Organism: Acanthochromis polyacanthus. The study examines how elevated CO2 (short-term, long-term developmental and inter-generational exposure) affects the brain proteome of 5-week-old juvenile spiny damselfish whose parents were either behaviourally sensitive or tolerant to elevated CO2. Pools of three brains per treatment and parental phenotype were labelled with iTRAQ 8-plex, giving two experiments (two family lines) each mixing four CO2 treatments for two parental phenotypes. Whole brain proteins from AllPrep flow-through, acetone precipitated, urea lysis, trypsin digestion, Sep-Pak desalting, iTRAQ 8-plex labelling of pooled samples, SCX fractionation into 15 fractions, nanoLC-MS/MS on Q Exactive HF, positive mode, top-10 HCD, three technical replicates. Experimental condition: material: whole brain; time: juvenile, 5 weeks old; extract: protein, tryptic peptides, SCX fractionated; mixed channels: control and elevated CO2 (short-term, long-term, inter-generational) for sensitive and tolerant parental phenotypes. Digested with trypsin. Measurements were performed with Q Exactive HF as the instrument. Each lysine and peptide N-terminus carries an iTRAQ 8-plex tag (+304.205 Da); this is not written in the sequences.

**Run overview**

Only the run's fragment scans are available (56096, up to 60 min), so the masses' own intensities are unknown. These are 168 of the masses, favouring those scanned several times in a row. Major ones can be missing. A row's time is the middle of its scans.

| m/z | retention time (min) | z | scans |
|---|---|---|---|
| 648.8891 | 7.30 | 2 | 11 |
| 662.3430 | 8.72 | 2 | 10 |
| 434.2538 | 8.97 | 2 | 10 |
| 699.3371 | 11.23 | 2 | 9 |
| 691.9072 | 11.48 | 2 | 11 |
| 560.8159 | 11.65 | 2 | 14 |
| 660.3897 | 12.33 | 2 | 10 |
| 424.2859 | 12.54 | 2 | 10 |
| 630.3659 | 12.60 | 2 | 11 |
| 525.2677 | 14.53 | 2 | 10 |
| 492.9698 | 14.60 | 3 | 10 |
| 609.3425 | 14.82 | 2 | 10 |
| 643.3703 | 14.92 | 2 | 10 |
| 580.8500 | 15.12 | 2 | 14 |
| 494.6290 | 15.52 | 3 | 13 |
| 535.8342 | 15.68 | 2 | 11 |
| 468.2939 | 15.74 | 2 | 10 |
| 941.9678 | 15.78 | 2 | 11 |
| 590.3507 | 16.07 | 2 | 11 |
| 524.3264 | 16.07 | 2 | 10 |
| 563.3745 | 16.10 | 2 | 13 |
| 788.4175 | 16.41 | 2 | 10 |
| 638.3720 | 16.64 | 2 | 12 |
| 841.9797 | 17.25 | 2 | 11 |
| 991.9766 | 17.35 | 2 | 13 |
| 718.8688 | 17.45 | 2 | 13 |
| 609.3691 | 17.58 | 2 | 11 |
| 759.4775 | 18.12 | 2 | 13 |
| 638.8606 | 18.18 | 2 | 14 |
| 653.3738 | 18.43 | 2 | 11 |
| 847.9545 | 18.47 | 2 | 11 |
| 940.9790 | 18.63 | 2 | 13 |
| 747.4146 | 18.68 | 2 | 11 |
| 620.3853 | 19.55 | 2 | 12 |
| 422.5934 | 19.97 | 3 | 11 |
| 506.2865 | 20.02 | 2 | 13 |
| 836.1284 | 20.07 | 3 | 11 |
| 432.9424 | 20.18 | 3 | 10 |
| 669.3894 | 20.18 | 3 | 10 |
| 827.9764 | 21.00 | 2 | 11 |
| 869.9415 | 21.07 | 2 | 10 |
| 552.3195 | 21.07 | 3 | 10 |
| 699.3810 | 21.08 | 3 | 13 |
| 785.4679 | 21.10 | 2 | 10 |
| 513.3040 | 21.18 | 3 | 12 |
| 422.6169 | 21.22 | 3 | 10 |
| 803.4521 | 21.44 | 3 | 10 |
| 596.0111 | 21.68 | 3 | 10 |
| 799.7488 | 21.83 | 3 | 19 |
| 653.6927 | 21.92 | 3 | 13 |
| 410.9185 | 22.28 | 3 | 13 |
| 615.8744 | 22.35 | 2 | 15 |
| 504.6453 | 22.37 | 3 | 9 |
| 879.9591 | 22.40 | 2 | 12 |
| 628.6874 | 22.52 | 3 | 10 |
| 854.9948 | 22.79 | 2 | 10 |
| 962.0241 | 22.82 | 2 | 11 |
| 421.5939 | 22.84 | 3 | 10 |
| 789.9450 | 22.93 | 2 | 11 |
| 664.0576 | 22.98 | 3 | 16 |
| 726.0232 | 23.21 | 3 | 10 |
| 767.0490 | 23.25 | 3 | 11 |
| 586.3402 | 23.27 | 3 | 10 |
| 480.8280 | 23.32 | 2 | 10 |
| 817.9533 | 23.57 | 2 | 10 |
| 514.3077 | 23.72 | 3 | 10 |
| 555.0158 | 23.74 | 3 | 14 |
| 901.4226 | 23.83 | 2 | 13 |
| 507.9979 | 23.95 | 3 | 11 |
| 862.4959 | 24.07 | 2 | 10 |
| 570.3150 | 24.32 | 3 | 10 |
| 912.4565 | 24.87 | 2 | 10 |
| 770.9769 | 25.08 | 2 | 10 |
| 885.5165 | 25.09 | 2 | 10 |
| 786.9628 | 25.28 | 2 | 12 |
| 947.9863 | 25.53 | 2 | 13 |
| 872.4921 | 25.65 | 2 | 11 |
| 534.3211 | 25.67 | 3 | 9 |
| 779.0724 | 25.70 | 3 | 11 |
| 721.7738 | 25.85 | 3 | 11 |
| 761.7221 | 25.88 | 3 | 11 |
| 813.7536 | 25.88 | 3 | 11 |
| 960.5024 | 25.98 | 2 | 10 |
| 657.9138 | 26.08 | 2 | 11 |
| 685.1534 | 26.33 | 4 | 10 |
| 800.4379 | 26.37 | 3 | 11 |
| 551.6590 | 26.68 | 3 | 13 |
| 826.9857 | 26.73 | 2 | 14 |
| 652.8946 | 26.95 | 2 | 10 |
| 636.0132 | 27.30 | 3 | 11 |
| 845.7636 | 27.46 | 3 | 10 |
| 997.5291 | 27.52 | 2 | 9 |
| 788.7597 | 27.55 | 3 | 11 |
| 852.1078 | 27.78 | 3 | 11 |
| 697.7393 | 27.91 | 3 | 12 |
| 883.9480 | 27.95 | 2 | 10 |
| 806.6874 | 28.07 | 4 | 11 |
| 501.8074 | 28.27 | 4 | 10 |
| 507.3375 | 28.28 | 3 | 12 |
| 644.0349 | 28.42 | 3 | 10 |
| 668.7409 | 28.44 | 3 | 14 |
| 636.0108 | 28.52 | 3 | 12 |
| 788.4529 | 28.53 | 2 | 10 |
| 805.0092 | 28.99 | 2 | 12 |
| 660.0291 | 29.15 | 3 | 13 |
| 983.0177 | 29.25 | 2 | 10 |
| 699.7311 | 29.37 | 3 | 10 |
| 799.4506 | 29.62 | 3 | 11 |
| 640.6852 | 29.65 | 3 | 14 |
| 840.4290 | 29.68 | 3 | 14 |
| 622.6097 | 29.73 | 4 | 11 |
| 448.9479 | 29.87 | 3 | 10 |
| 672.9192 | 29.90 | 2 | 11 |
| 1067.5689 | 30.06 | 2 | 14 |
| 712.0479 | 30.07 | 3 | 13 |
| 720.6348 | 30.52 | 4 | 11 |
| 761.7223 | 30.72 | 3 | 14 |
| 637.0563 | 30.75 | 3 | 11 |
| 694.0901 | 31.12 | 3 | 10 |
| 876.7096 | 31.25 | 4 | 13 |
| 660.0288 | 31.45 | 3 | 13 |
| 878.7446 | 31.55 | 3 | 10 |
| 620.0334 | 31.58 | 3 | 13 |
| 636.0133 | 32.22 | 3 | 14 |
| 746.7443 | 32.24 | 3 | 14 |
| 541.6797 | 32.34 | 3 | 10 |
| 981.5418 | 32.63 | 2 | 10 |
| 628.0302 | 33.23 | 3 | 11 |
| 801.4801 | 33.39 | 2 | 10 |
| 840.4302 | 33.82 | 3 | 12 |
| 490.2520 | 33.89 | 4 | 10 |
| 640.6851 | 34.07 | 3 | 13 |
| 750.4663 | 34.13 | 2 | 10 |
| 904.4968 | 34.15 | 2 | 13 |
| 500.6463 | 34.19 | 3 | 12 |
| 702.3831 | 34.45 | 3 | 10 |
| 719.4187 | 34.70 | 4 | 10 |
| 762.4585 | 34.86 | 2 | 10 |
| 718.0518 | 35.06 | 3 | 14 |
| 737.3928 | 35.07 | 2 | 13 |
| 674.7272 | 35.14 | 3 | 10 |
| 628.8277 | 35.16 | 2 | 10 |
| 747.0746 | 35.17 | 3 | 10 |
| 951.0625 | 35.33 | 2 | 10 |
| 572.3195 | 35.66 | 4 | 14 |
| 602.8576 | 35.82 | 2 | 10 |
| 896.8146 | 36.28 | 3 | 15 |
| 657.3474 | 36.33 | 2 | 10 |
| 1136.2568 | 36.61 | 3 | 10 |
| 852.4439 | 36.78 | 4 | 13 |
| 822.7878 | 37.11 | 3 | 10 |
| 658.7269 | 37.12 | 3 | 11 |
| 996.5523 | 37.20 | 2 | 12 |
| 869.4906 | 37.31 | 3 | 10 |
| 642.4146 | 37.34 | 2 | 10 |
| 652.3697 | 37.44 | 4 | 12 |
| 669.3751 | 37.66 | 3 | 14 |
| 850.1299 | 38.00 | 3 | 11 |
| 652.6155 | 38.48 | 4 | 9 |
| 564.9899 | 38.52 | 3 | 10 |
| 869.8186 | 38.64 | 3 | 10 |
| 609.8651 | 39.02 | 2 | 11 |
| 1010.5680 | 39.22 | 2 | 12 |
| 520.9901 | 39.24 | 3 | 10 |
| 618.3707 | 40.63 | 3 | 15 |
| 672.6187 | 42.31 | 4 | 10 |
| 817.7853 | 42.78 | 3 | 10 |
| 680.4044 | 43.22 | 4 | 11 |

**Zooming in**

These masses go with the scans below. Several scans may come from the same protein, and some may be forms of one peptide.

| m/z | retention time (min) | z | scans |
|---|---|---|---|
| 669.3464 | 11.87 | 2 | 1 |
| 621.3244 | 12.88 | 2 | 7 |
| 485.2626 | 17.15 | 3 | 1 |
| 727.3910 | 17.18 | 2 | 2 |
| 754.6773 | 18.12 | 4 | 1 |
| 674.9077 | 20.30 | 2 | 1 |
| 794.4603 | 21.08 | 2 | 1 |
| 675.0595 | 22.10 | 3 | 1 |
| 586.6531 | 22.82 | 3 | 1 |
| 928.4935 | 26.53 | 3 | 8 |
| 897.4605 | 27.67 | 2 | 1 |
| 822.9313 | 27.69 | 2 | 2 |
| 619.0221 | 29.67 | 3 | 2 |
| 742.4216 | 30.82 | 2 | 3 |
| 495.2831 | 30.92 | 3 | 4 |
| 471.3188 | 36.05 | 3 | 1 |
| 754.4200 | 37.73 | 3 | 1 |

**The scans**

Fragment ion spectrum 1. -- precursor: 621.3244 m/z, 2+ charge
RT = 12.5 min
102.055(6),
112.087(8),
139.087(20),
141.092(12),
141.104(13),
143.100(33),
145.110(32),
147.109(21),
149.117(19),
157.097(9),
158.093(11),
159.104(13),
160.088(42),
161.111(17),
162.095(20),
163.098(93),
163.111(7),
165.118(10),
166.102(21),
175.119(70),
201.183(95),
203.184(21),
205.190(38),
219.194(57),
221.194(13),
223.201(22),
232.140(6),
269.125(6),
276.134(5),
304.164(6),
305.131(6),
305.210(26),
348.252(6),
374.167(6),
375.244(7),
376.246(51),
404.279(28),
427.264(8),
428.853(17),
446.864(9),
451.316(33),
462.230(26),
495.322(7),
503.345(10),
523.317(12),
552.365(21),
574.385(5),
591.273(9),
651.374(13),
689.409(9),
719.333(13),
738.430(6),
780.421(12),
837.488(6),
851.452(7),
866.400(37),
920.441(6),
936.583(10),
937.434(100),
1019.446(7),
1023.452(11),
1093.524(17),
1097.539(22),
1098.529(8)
Interpreted peaks:
  175.12 y1
  376.25 b1
  866.40 y7
  305.21 tag ion
  462.23 y4
  651.37 b3
  719.33 y6
  523.32 b2
  780.42 b4
  158.09 y1-NH3
  591.27 y5
  112.09 imm(R-NH3)
  851.45 b5
  495.32 a2
  348.25 a1
  374.17 y3-NH3
  102.06 imm(E)
  304.16 y2
Top hit: AFQEASER
Reliability: firm, 99%
Protein: Calsequestrin (A0A3Q1ELS6)

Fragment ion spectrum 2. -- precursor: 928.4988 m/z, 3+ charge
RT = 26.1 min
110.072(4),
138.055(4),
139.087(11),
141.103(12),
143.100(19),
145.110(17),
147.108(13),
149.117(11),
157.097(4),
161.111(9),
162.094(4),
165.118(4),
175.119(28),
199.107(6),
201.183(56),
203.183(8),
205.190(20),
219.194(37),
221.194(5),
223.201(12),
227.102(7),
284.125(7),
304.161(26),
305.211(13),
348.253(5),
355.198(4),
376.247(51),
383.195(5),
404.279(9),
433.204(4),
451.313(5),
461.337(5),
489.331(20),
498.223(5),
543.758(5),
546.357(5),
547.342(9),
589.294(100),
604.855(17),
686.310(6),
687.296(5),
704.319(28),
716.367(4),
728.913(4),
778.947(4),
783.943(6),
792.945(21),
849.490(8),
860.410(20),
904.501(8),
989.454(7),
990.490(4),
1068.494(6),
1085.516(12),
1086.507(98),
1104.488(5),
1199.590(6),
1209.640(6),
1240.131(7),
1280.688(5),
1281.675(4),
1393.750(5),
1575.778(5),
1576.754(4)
Interpreted peaks: no ion series assigned
Top hit: unknown

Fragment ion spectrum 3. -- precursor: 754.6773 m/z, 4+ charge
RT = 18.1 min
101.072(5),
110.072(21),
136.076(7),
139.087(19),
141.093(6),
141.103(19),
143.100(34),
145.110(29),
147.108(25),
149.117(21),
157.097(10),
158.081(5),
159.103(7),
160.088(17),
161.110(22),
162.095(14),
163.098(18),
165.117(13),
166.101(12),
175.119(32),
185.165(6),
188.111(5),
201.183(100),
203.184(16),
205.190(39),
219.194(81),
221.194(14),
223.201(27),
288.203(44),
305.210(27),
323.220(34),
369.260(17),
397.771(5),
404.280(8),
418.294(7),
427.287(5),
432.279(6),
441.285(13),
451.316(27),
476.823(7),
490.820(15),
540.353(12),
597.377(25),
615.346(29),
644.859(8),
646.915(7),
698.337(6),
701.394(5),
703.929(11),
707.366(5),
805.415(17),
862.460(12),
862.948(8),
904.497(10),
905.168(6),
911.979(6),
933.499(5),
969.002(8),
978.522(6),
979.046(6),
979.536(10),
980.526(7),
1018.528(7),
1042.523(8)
Interpreted peaks:
  288.20 y2
  175.12 y1
  615.35 y5
  305.21 tag ion
  597.38 b6 2+
  369.26 b1 2+
  805.42 y14 2+
  490.82 b4 2+
  441.29 b3 2+
  540.35 b5 2+
  703.93 b8 2+
  1042.52 y9
  969.00 y17 2+
  646.92 b7 2+
  1018.53 y18 2+
  432.28 b3-H2O 2+
  911.98 y16 2+
  707.37 y12 2+
  397.77 b2 2+
  101.07 imm(Q)
Top hit: KGSVVNVNPVNTRPQSDTPEIR
Reliability: firm, 99%
Protein: non-specific serine/threonine protein kinase (A0A3Q1FZY2)

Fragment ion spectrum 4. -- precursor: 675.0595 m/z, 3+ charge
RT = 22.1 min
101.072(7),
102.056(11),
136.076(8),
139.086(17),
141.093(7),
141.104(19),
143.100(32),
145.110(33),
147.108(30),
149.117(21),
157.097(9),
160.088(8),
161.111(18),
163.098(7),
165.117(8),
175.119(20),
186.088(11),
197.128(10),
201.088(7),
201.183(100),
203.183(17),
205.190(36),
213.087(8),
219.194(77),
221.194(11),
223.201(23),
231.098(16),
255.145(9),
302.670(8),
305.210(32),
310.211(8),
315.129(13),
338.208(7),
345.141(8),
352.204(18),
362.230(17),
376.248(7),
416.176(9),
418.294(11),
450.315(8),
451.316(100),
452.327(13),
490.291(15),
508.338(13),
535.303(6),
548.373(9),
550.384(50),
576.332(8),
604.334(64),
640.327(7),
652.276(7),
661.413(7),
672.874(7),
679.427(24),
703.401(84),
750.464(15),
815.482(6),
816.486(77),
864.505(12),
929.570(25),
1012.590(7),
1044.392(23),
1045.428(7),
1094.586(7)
Interpreted peaks:
  451.32 y1
  703.40 b4
  816.49 b5
  604.33 b3
  550.38 y2
  305.21 tag ion
  929.57 b6
  679.43 y3
  362.23 b1
  750.46 y4
  490.29 b2
  315.13 int. ENA
  864.51 y5
  102.06 imm(E)
  416.18 int. TENA
  345.14 int. TEN
  661.41 y3-H2O
  101.07 imm(Q)
  1094.59 y7
Top hit: GQNVLLTENAEVK
Reliability: firm, 99%
Protein: non-specific serine/threonine protein kinase (A0A3Q1FZY2)

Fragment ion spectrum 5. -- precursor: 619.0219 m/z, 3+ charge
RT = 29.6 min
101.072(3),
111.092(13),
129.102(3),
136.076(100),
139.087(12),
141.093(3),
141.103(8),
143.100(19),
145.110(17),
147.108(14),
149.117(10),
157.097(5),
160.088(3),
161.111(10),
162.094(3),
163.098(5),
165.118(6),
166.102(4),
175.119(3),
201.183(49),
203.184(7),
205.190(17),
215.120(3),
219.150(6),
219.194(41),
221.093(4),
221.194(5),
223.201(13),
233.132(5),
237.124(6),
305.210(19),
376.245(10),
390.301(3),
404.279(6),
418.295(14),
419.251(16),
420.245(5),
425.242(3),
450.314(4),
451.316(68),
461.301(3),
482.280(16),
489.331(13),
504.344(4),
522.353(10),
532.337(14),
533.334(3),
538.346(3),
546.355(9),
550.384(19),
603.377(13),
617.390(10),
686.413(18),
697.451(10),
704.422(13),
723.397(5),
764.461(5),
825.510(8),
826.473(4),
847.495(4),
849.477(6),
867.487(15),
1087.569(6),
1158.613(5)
Interpreted peaks:
  136.08 imm(Y)
  451.32 y1
  305.21 tag ion
  550.38 y2
  686.41 b4-H2O
  419.25 b1
  867.49 b5
  532.34 b2
  704.42 b4
  603.38 b3
  697.45 y3
  825.51 y5
  1087.57 b7
  849.48 b5-H2O
  1158.61 b8
  221.09 int. YG
  504.34 a2
Top hit: NIATYYGAFVK
Reliability: firm, 99%
Protein: a variant or close relative of non-specific serine/threonine protein kinase (A0A3Q1FZY2)

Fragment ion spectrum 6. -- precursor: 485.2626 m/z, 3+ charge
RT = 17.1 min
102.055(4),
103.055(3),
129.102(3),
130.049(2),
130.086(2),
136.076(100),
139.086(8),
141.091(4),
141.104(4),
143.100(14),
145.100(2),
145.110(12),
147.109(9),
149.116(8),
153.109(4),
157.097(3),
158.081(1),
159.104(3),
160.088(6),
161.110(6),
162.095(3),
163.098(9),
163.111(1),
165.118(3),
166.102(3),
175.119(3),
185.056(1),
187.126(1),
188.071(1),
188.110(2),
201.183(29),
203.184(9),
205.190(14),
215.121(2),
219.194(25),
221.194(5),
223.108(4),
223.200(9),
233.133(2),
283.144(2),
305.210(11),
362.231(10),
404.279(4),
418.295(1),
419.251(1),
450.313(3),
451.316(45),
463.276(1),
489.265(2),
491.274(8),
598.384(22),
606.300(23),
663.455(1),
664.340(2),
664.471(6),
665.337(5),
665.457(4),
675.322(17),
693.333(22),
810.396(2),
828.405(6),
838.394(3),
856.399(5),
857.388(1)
Interpreted peaks:
  136.08 imm(Y)
  451.32 y1
  606.30 b3
  693.33 b4
  598.38 y2
  675.32 b4-H2O
  305.21 tag ion
  362.23 b1
  491.27 b2
  828.41 a5
  856.40 b5
  665.34 a4
  102.06 imm(E)
  463.28 a2
Top hit: GEDSYFK
Reliability: firm, 99%
Protein: Calsequestrin (A0A3Q1ELS6)

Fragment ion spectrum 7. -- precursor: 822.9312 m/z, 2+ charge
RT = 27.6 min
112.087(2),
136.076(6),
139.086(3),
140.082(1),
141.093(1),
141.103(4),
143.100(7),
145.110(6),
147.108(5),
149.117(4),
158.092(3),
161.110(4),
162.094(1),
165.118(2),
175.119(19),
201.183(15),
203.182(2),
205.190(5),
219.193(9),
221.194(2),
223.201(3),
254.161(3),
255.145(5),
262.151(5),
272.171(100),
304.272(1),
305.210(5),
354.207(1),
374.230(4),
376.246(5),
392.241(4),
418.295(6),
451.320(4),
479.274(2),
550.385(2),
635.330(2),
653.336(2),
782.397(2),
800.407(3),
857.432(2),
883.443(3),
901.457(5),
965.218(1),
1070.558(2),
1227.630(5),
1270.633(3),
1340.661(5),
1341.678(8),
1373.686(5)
Interpreted peaks:
  272.17 y2
  175.12 y1
  255.15 y2-NH3
  901.46 b6
  305.21 tag ion
  1373.69 b10
  392.24 b1
  800.41 b5
  883.44 b6-H2O
  158.09 y1-NH3
  254.16 y2-H2O
  653.34 b4
  479.27 b2
  782.40 b5-H2O
  635.33 b4-H2O
  112.09 imm(R-NH3)
Top hit: SSSSFTPFIDPR
Reliability: firm, 99%
Protein: non-specific serine/threonine protein kinase (A0A3Q1FZY2)

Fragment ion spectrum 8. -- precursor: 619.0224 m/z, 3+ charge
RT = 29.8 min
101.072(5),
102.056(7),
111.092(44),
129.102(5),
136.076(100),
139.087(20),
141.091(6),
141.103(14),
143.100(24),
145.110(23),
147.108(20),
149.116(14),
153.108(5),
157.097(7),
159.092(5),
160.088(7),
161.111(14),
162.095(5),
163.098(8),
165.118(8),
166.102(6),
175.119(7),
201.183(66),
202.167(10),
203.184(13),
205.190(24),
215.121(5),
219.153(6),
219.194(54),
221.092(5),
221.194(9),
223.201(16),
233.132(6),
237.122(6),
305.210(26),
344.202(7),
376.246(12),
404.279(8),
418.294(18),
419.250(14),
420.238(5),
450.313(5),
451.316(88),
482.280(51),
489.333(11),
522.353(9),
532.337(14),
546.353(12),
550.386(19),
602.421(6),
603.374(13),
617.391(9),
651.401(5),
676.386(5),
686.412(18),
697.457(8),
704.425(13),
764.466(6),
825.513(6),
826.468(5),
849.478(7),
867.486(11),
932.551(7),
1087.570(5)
Same precursor as scan 5 and at about the same time. Shared peaks include scan 5's b3, b4, b5, b7, y1, y2, y3 and y5.
Interpreted peaks:
  136.08 imm(Y)
  451.32 y1
  305.21 tag ion
  550.39 y2
  686.41 b4-H2O
  419.25 b1
  532.34 b2
  704.43 b4
  603.37 b3
  867.49 b5
  697.46 y3
  849.48 b5-H2O
  825.51 y5
  1087.57 b7
Top hit: NIATYYGAFVK
Reliability: firm, 99%
Protein: a variant or close relative of non-specific serine/threonine protein kinase (A0A3Q1FZY2)

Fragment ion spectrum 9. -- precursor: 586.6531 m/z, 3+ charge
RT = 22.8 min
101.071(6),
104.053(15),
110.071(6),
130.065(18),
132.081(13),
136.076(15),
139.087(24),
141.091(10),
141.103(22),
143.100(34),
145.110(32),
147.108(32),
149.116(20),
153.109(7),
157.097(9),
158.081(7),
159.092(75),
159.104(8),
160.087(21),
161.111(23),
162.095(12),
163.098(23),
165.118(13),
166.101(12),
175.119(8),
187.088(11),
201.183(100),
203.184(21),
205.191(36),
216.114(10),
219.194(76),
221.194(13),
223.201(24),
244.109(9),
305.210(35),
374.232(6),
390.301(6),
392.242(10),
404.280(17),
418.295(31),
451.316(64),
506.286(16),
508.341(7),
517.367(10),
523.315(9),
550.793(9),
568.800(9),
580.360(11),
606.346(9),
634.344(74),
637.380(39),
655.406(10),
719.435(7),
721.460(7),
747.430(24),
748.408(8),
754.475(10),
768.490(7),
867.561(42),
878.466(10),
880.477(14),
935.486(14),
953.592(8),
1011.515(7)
Interpreted peaks:
  159.09 imm(W)
  634.34 b3
  451.32 y1
  637.38 y3
  305.21 tag ion
  747.43 b4
  506.29 b2
  104.05 imm(M)
  935.49 b6
  880.48 y5
  580.36 y2
  878.47 b5
  392.24 b1
  606.35 a3
  719.44 a4
  1011.52 y6
  101.07 imm(Q)
Top hit: SNQIMGWGEK
Reliability: firm, 99%
Protein: non-specific serine/threonine protein kinase (A0A3Q1FZY2)

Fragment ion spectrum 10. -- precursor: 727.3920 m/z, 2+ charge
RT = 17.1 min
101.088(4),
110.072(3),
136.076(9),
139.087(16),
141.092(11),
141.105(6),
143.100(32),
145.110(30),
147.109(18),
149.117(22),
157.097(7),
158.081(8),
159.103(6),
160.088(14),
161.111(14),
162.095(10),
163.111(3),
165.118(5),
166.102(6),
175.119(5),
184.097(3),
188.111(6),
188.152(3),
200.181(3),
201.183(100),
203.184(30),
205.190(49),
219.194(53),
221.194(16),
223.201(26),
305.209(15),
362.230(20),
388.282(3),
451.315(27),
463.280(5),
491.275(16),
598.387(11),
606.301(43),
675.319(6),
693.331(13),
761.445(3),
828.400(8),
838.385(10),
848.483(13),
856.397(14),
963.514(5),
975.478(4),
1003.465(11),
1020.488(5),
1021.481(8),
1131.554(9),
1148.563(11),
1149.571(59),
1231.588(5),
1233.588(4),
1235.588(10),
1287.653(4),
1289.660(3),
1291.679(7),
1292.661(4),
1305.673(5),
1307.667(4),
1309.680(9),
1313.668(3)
Same neutral mass as scan 6, in a different charge state and at about the same time. The peaks in common include that scan's b1, b2, b3, b4, b5, y1 and y2.
Interpreted peaks:
  606.30 b3
  451.32 y1
  362.23 b1
  491.28 b2
  305.21 tag ion
  856.40 b5
  693.33 b4
  848.48 y4
  1003.47 b6
  598.39 y2
  838.39 b5-H2O
  136.08 imm(Y)
  828.40 a5
  675.32 b4-H2O
  463.28 a2
  963.51 y5
  761.45 y3
Top hit: GEDSYFK
Reliability: firm, 99%
Protein: Calsequestrin (A0A3Q1ELS6)

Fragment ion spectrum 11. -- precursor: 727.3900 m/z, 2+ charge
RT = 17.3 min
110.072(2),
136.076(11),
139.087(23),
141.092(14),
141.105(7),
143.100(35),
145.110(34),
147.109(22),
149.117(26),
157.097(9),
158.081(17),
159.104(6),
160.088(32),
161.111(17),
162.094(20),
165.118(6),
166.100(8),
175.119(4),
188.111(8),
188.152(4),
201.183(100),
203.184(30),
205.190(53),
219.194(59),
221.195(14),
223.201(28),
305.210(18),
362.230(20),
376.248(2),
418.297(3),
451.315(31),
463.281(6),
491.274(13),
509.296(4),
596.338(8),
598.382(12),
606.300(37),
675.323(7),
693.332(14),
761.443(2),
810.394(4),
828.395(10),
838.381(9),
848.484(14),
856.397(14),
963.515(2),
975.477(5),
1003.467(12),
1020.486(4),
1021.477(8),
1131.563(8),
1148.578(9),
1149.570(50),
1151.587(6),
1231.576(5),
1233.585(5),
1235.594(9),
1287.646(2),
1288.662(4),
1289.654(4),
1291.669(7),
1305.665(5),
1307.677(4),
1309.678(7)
The same neutral mass as scan 6, in a different charge state and at about the same time. Shared peaks include scan 6's b1, b2, b3, b4, b5, y1 and y2.
Interpreted peaks:
  606.30 b3
  451.32 y1
  362.23 b1
  305.21 tag ion
  856.40 b5
  693.33 b4
  848.48 y4
  491.27 b2
  1003.47 b6
  598.38 y2
  136.08 imm(Y)
  828.40 a5
  838.38 b5-H2O
  675.32 b4-H2O
  463.28 a2
  761.44 y3
  963.52 y5
Top hit: GEDSYFK
Reliability: firm, 99%
Protein: Calsequestrin (A0A3Q1ELS6)

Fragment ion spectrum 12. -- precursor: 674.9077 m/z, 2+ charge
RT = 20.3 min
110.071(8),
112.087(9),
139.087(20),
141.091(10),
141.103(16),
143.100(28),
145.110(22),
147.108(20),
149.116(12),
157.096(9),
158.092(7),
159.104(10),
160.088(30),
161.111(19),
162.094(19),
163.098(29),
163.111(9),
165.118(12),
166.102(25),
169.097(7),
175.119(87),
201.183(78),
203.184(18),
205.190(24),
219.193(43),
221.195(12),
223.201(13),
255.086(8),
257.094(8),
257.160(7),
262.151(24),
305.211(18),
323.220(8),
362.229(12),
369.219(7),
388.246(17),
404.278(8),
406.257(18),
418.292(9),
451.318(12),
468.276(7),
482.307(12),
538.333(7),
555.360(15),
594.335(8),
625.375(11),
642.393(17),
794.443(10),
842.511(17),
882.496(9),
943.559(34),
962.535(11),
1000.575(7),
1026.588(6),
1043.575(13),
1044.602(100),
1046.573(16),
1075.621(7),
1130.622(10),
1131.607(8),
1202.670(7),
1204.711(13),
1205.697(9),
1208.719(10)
Interpreted peaks:
  175.12 y1
  943.56 y9
  406.26 b1
  305.21 tag ion
  642.39 y6
  842.51 y8
  555.36 y5
  962.54 b7
  625.38 y6-NH3
  794.44 b5
  112.09 imm(R-NH3)
  594.34 b3
  158.09 y1-NH3
  257.16 y2-NH3
  1075.62 b8
  538.33 y5-NH3
Top hit: TTSISPALVR
Reliability: firm, 99%
Protein: a variant or close relative of non-specific serine/threonine protein kinase (A0A3Q1FZY2)

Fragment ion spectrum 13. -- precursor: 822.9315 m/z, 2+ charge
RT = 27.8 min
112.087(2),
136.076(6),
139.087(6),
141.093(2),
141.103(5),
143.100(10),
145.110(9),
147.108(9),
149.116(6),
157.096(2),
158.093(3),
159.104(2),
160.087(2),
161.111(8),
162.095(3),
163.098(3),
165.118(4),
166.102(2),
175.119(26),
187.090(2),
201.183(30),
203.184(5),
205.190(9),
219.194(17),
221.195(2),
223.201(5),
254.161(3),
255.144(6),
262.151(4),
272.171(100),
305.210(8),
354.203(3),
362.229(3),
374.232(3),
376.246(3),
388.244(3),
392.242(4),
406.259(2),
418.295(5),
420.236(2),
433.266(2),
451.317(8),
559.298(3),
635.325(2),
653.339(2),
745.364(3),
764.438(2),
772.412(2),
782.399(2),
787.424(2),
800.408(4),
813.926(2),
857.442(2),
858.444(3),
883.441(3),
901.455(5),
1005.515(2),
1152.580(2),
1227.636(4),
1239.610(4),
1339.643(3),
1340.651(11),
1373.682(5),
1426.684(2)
The same precursor as scan 7 and at about the same time. Recurring here: that scan's b1, b4, b5, b6, b10, y1 and y2.
Interpreted peaks:
  272.17 y2
  175.12 y1
  305.21 tag ion
  255.14 y2-NH3
  901.46 b6
  1373.68 b10
  392.24 b1
  800.41 b5
  254.16 y2-H2O
  158.09 y1-NH3
  883.44 b6-H2O
  653.34 b4
  772.41 a5
  112.09 imm(R-NH3)
  635.33 b4-H2O
  782.40 b5-H2O
  813.93 precursor-H2O 2+
Top hit: SSSSFTPFIDPR
Reliability: firm, 99%
Protein: non-specific serine/threonine protein kinase (A0A3Q1FZY2)

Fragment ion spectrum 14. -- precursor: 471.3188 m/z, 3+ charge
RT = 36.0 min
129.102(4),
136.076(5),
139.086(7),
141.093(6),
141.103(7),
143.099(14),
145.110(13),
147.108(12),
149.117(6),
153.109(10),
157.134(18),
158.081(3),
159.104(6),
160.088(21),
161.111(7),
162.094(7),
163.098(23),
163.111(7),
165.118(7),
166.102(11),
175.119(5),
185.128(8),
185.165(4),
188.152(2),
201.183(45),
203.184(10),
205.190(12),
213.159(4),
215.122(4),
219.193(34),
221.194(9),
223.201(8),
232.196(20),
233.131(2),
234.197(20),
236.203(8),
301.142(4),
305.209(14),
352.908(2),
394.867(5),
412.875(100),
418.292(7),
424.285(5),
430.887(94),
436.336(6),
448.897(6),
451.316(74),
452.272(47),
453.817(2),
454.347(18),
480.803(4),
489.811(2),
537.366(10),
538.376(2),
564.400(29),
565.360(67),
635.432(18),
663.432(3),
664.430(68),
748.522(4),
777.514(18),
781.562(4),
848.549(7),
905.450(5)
Interpreted peaks:
  451.32 y1
  664.43 b3
  565.36 b2
  564.40 y2
  777.51 b4
  635.43 y3
  305.21 tag ion
  537.37 a2
  848.55 b5
  424.29 a1
  748.52 y4
Top hit: FLVIALK
Reliability: tentative, 50%
Other possibilities: FLVLALK - tentative, 50%
The I/L forms fit the peaks equally well.
Protein: non-specific serine/threonine protein kinase (A0A3Q1FZY2)

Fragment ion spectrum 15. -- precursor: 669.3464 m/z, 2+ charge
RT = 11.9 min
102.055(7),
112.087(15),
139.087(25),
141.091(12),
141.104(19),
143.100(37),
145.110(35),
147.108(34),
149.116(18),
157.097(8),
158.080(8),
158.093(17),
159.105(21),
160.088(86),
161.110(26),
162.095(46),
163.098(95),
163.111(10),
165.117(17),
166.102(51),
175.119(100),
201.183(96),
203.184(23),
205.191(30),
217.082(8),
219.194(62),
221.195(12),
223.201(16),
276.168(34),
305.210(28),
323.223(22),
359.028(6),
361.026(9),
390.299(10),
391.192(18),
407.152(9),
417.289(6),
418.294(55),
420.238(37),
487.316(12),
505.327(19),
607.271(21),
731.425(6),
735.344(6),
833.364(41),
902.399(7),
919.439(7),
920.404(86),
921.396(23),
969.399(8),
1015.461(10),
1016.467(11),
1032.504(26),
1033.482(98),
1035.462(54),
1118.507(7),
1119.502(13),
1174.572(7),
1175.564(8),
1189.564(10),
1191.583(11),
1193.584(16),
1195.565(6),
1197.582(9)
Interpreted peaks:
  175.12 y1
  920.40 y8
  418.29 b1
  833.36 y7
  305.21 tag ion
  607.27 y5
  505.33 b2
  391.19 y3
  158.09 y1-NH3
  112.09 imm(R-NH3)
  487.32 b2-H2O
  390.30 a1
  102.06 imm(E)
  902.40 y8-H2O
  731.43 b4
Top hit: LSPESESER
Reliability: firm, 99%
Protein: Cation-dependent mannose-6-phosphate receptor (A0A3Q1GUW5)

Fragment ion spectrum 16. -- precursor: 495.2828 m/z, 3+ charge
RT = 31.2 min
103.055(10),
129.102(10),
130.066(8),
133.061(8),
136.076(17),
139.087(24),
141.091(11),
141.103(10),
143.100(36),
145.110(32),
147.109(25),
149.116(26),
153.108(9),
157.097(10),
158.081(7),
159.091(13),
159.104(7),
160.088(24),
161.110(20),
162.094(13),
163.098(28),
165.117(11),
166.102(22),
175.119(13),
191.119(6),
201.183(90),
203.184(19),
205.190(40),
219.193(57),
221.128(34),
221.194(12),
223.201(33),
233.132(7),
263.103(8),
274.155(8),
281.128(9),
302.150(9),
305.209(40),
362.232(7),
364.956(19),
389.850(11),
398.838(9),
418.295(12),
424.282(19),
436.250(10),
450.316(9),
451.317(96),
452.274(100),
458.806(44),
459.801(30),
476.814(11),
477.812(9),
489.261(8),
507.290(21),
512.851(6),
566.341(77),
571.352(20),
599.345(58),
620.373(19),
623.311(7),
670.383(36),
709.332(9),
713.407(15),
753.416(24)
Interpreted peaks:
  452.27 b1
  451.32 y1
  566.34 y2
  599.35 b2
  305.21 tag ion
  670.38 b3
  753.42 b4-H2O
  571.35 a2
  424.28 a1
  713.41 y3
Top hit: FFATFDK
Reliability: firm, 99%
Protein: Calsequestrin (A0A3Q1ELS6)

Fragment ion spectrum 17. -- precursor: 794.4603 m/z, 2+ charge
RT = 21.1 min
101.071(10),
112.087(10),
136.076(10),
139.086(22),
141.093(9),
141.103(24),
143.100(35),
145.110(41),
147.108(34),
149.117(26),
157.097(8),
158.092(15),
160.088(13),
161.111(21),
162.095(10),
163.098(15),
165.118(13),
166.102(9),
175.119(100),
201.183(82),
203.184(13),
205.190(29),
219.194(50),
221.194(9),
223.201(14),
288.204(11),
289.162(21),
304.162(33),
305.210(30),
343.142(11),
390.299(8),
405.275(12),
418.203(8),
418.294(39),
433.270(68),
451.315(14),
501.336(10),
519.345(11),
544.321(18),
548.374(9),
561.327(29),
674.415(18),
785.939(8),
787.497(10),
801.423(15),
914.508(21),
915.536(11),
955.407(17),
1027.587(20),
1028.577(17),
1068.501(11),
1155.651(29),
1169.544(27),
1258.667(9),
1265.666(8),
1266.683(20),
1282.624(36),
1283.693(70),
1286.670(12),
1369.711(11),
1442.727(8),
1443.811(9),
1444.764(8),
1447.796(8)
Interpreted peaks:
  175.12 y1
  1283.69 b8-NH3
  433.27 b1
  1155.65 y9
  561.33 b2
  914.51 y7
  1027.59 y8
  674.42 b3
  544.32 y4
  158.09 y1-NH3
  801.42 y6
  405.28 a1
  288.20 y2
  112.09 imm(R-NH3)
  101.07 imm(Q)
  787.50 b4
Top hit: QQLLQEQQLR
Reliability: firm, 99%
Protein: non-specific serine/threonine protein kinase (A0A3Q1FZY2)

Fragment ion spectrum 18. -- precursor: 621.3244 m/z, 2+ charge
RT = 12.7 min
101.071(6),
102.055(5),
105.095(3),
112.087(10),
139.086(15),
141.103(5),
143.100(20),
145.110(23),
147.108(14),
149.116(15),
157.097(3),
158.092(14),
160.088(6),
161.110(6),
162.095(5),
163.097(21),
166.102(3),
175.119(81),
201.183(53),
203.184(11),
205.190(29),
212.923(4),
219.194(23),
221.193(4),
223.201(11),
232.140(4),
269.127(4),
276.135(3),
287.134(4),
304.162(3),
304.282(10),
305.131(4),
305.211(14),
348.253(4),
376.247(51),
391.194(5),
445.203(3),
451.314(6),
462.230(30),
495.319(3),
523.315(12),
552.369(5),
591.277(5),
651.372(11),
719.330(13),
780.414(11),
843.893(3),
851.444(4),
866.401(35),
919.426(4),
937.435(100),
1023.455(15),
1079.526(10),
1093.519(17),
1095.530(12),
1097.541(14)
The same precursor as scan 1 and at about the same time. The peaks in common include scan 1's b4, b5, y1, y2, y4, y5, y6 and y7.
Interpreted peaks:
  175.12 y1
  376.25 b1
  866.40 y7
  462.23 y4
  158.09 y1-NH3
  305.21 tag ion
  719.33 y6
  523.32 b2
  780.41 b4
  651.37 b3
  112.09 imm(R-NH3)
  101.07 imm(Q)
  102.06 imm(E)
  391.19 y3
  591.28 y5
  287.13 y2-NH3
  851.44 b5
  348.25 a1
  495.32 a2
  445.20 y4-NH3
  304.16 y2
Top hit: AFQEASER
Reliability: firm, 99%
Protein: Calsequestrin (A0A3Q1ELS6)

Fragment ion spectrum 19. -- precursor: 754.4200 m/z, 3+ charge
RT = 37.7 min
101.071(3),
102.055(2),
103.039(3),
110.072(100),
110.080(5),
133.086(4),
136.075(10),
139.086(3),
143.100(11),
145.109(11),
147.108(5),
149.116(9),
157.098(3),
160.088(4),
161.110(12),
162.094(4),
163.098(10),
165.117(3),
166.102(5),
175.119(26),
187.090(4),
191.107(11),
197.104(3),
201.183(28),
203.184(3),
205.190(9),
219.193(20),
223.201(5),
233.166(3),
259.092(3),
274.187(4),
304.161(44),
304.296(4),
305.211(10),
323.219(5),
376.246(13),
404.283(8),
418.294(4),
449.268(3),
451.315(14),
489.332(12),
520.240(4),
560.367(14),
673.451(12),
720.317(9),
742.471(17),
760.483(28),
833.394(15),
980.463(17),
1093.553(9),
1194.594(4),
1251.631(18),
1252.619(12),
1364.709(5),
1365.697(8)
Interpreted peaks:
  110.07 imm(H)
  304.16 y2
  760.48 b5
  175.12 y1
  1251.63 y11
  742.47 b5-H2O
  980.46 y8
  833.39 y7
  560.37 b3
  376.25 b1
  673.45 b4
  489.33 b2
  305.21 tag ion
  720.32 y6
  1093.55 y9
  1364.71 y12
  1194.59 y10
  520.24 y4
  449.27 b6 2+
  102.06 imm(E)
Top hit: AIALSHLGTLFIAETDER
Reliability: firm, 99%
Protein: Teneurin transmembrane protein 1 (A0A3Q1G7K1)

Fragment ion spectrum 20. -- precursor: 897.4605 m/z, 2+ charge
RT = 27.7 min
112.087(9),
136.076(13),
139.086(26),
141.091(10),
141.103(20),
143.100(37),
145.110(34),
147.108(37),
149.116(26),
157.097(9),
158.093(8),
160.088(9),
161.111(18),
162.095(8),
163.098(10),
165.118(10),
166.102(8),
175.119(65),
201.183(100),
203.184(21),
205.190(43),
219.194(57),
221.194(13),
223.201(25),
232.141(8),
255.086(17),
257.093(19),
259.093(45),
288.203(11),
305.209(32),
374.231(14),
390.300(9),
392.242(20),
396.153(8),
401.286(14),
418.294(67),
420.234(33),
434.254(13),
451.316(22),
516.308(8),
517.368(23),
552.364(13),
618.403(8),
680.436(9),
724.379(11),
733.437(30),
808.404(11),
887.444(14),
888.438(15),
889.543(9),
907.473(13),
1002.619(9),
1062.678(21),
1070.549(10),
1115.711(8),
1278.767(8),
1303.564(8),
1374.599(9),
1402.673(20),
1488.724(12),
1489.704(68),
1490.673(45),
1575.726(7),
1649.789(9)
Interpreted peaks:
  175.12 y1
  305.21 tag ion
  1402.67 y13
  392.24 b1
  887.44 y7
  907.47 b7
  136.08 imm(Y)
  808.40 b6
  724.38 y6
  1070.55 b8
  112.09 imm(R-NH3)
  232.14 y2
  158.09 y1-NH3
Top hit: SGGSSQVYFMTLGR
Reliability: good, 90%
Protein: non-specific serine/threonine protein kinase (A0A3Q1FZY2)

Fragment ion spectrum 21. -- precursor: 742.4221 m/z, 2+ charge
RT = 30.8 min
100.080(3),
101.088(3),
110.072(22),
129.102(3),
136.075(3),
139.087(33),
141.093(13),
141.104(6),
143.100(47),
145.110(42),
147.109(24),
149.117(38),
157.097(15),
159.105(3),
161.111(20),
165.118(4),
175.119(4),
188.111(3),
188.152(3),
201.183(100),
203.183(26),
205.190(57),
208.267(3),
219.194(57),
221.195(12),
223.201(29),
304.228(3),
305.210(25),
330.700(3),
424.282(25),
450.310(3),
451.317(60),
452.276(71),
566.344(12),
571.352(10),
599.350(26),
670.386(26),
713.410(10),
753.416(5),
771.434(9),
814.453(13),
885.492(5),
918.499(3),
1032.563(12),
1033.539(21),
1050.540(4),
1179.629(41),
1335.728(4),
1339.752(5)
The same neutral mass as scan 16, in a different charge state and at about the same time. Shared peaks include scan 16's b1, b2, b3, y1, y2 and y3.
Interpreted peaks:
  452.28 b1
  451.32 y1
  599.35 b2
  670.39 b3
  305.21 tag ion
  424.28 a1
  1033.54 b6
  814.45 y4
  566.34 y2
  1032.56 y6
  713.41 y3
  571.35 a2
  771.43 b4
  885.49 y5
  753.42 b4-H2O
  918.50 b5
Top hit: FFATFDK
Reliability: firm, 99%
Protein: Calsequestrin (A0A3Q1ELS6)

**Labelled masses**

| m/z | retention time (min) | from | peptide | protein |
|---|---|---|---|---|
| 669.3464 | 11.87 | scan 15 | LSPESESER | Cation-dependent mannose-6-phosphate receptor (A0A3Q1GUW5) |
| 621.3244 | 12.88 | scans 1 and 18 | AFQEASER | Calsequestrin (A0A3Q1ELS6) |
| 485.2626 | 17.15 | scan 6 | GEDSYFK | Calsequestrin (A0A3Q1ELS6) |
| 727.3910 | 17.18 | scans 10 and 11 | GEDSYFK | Calsequestrin (A0A3Q1ELS6) |
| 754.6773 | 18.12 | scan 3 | KGSVVNVNPVNTRPQSDTPEIR | non-specific serine/threonine protein kinase (A0A3Q1FZY2) |
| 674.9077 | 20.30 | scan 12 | TTSISPALVR | a variant or close relative of non-specific serine/threonine protein kinase (A0A3Q1FZY2) |
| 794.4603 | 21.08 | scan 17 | QQLLQEQQLR | non-specific serine/threonine protein kinase (A0A3Q1FZY2) |
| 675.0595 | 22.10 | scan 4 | GQNVLLTENAEVK | non-specific serine/threonine protein kinase (A0A3Q1FZY2) |
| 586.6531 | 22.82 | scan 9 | SNQIMGWGEK | non-specific serine/threonine protein kinase (A0A3Q1FZY2) |
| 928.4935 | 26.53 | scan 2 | unknown | - |
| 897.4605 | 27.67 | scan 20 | SGGSSQVYFMTLGR | non-specific serine/threonine protein kinase (A0A3Q1FZY2) |
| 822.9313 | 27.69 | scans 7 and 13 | SSSSFTPFIDPR | non-specific serine/threonine protein kinase (A0A3Q1FZY2) |
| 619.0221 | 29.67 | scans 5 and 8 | NIATYYGAFVK | a variant or close relative of non-specific serine/threonine protein kinase (A0A3Q1FZY2) |
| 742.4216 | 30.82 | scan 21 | FFATFDK | Calsequestrin (A0A3Q1ELS6) |
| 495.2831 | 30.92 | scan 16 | FFATFDK | Calsequestrin (A0A3Q1ELS6) |
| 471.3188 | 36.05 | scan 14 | FLVIALK (I or L uncertain) | non-specific serine/threonine protein kinase (A0A3Q1FZY2) |
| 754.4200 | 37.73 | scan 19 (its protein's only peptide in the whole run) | AIALSHLGTLFIAETDER | Teneurin transmembrane protein 1 (A0A3Q1G7K1) (rests on one peptide) |

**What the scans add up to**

- Scans 1, 6, 10, 11, 16, 18 and 21: 3 peptides of Calsequestrin (A0A3Q1ELS6). These scans cover residues 176-190 and 197-203 of its 409 residues.
- Scans 3, 4, 5, 7, 8, 9, 12, 13, 14, 17 and 20: 9 peptides of non-specific serine/threonine protein kinase (A0A3Q1FZY2) or of its close relatives.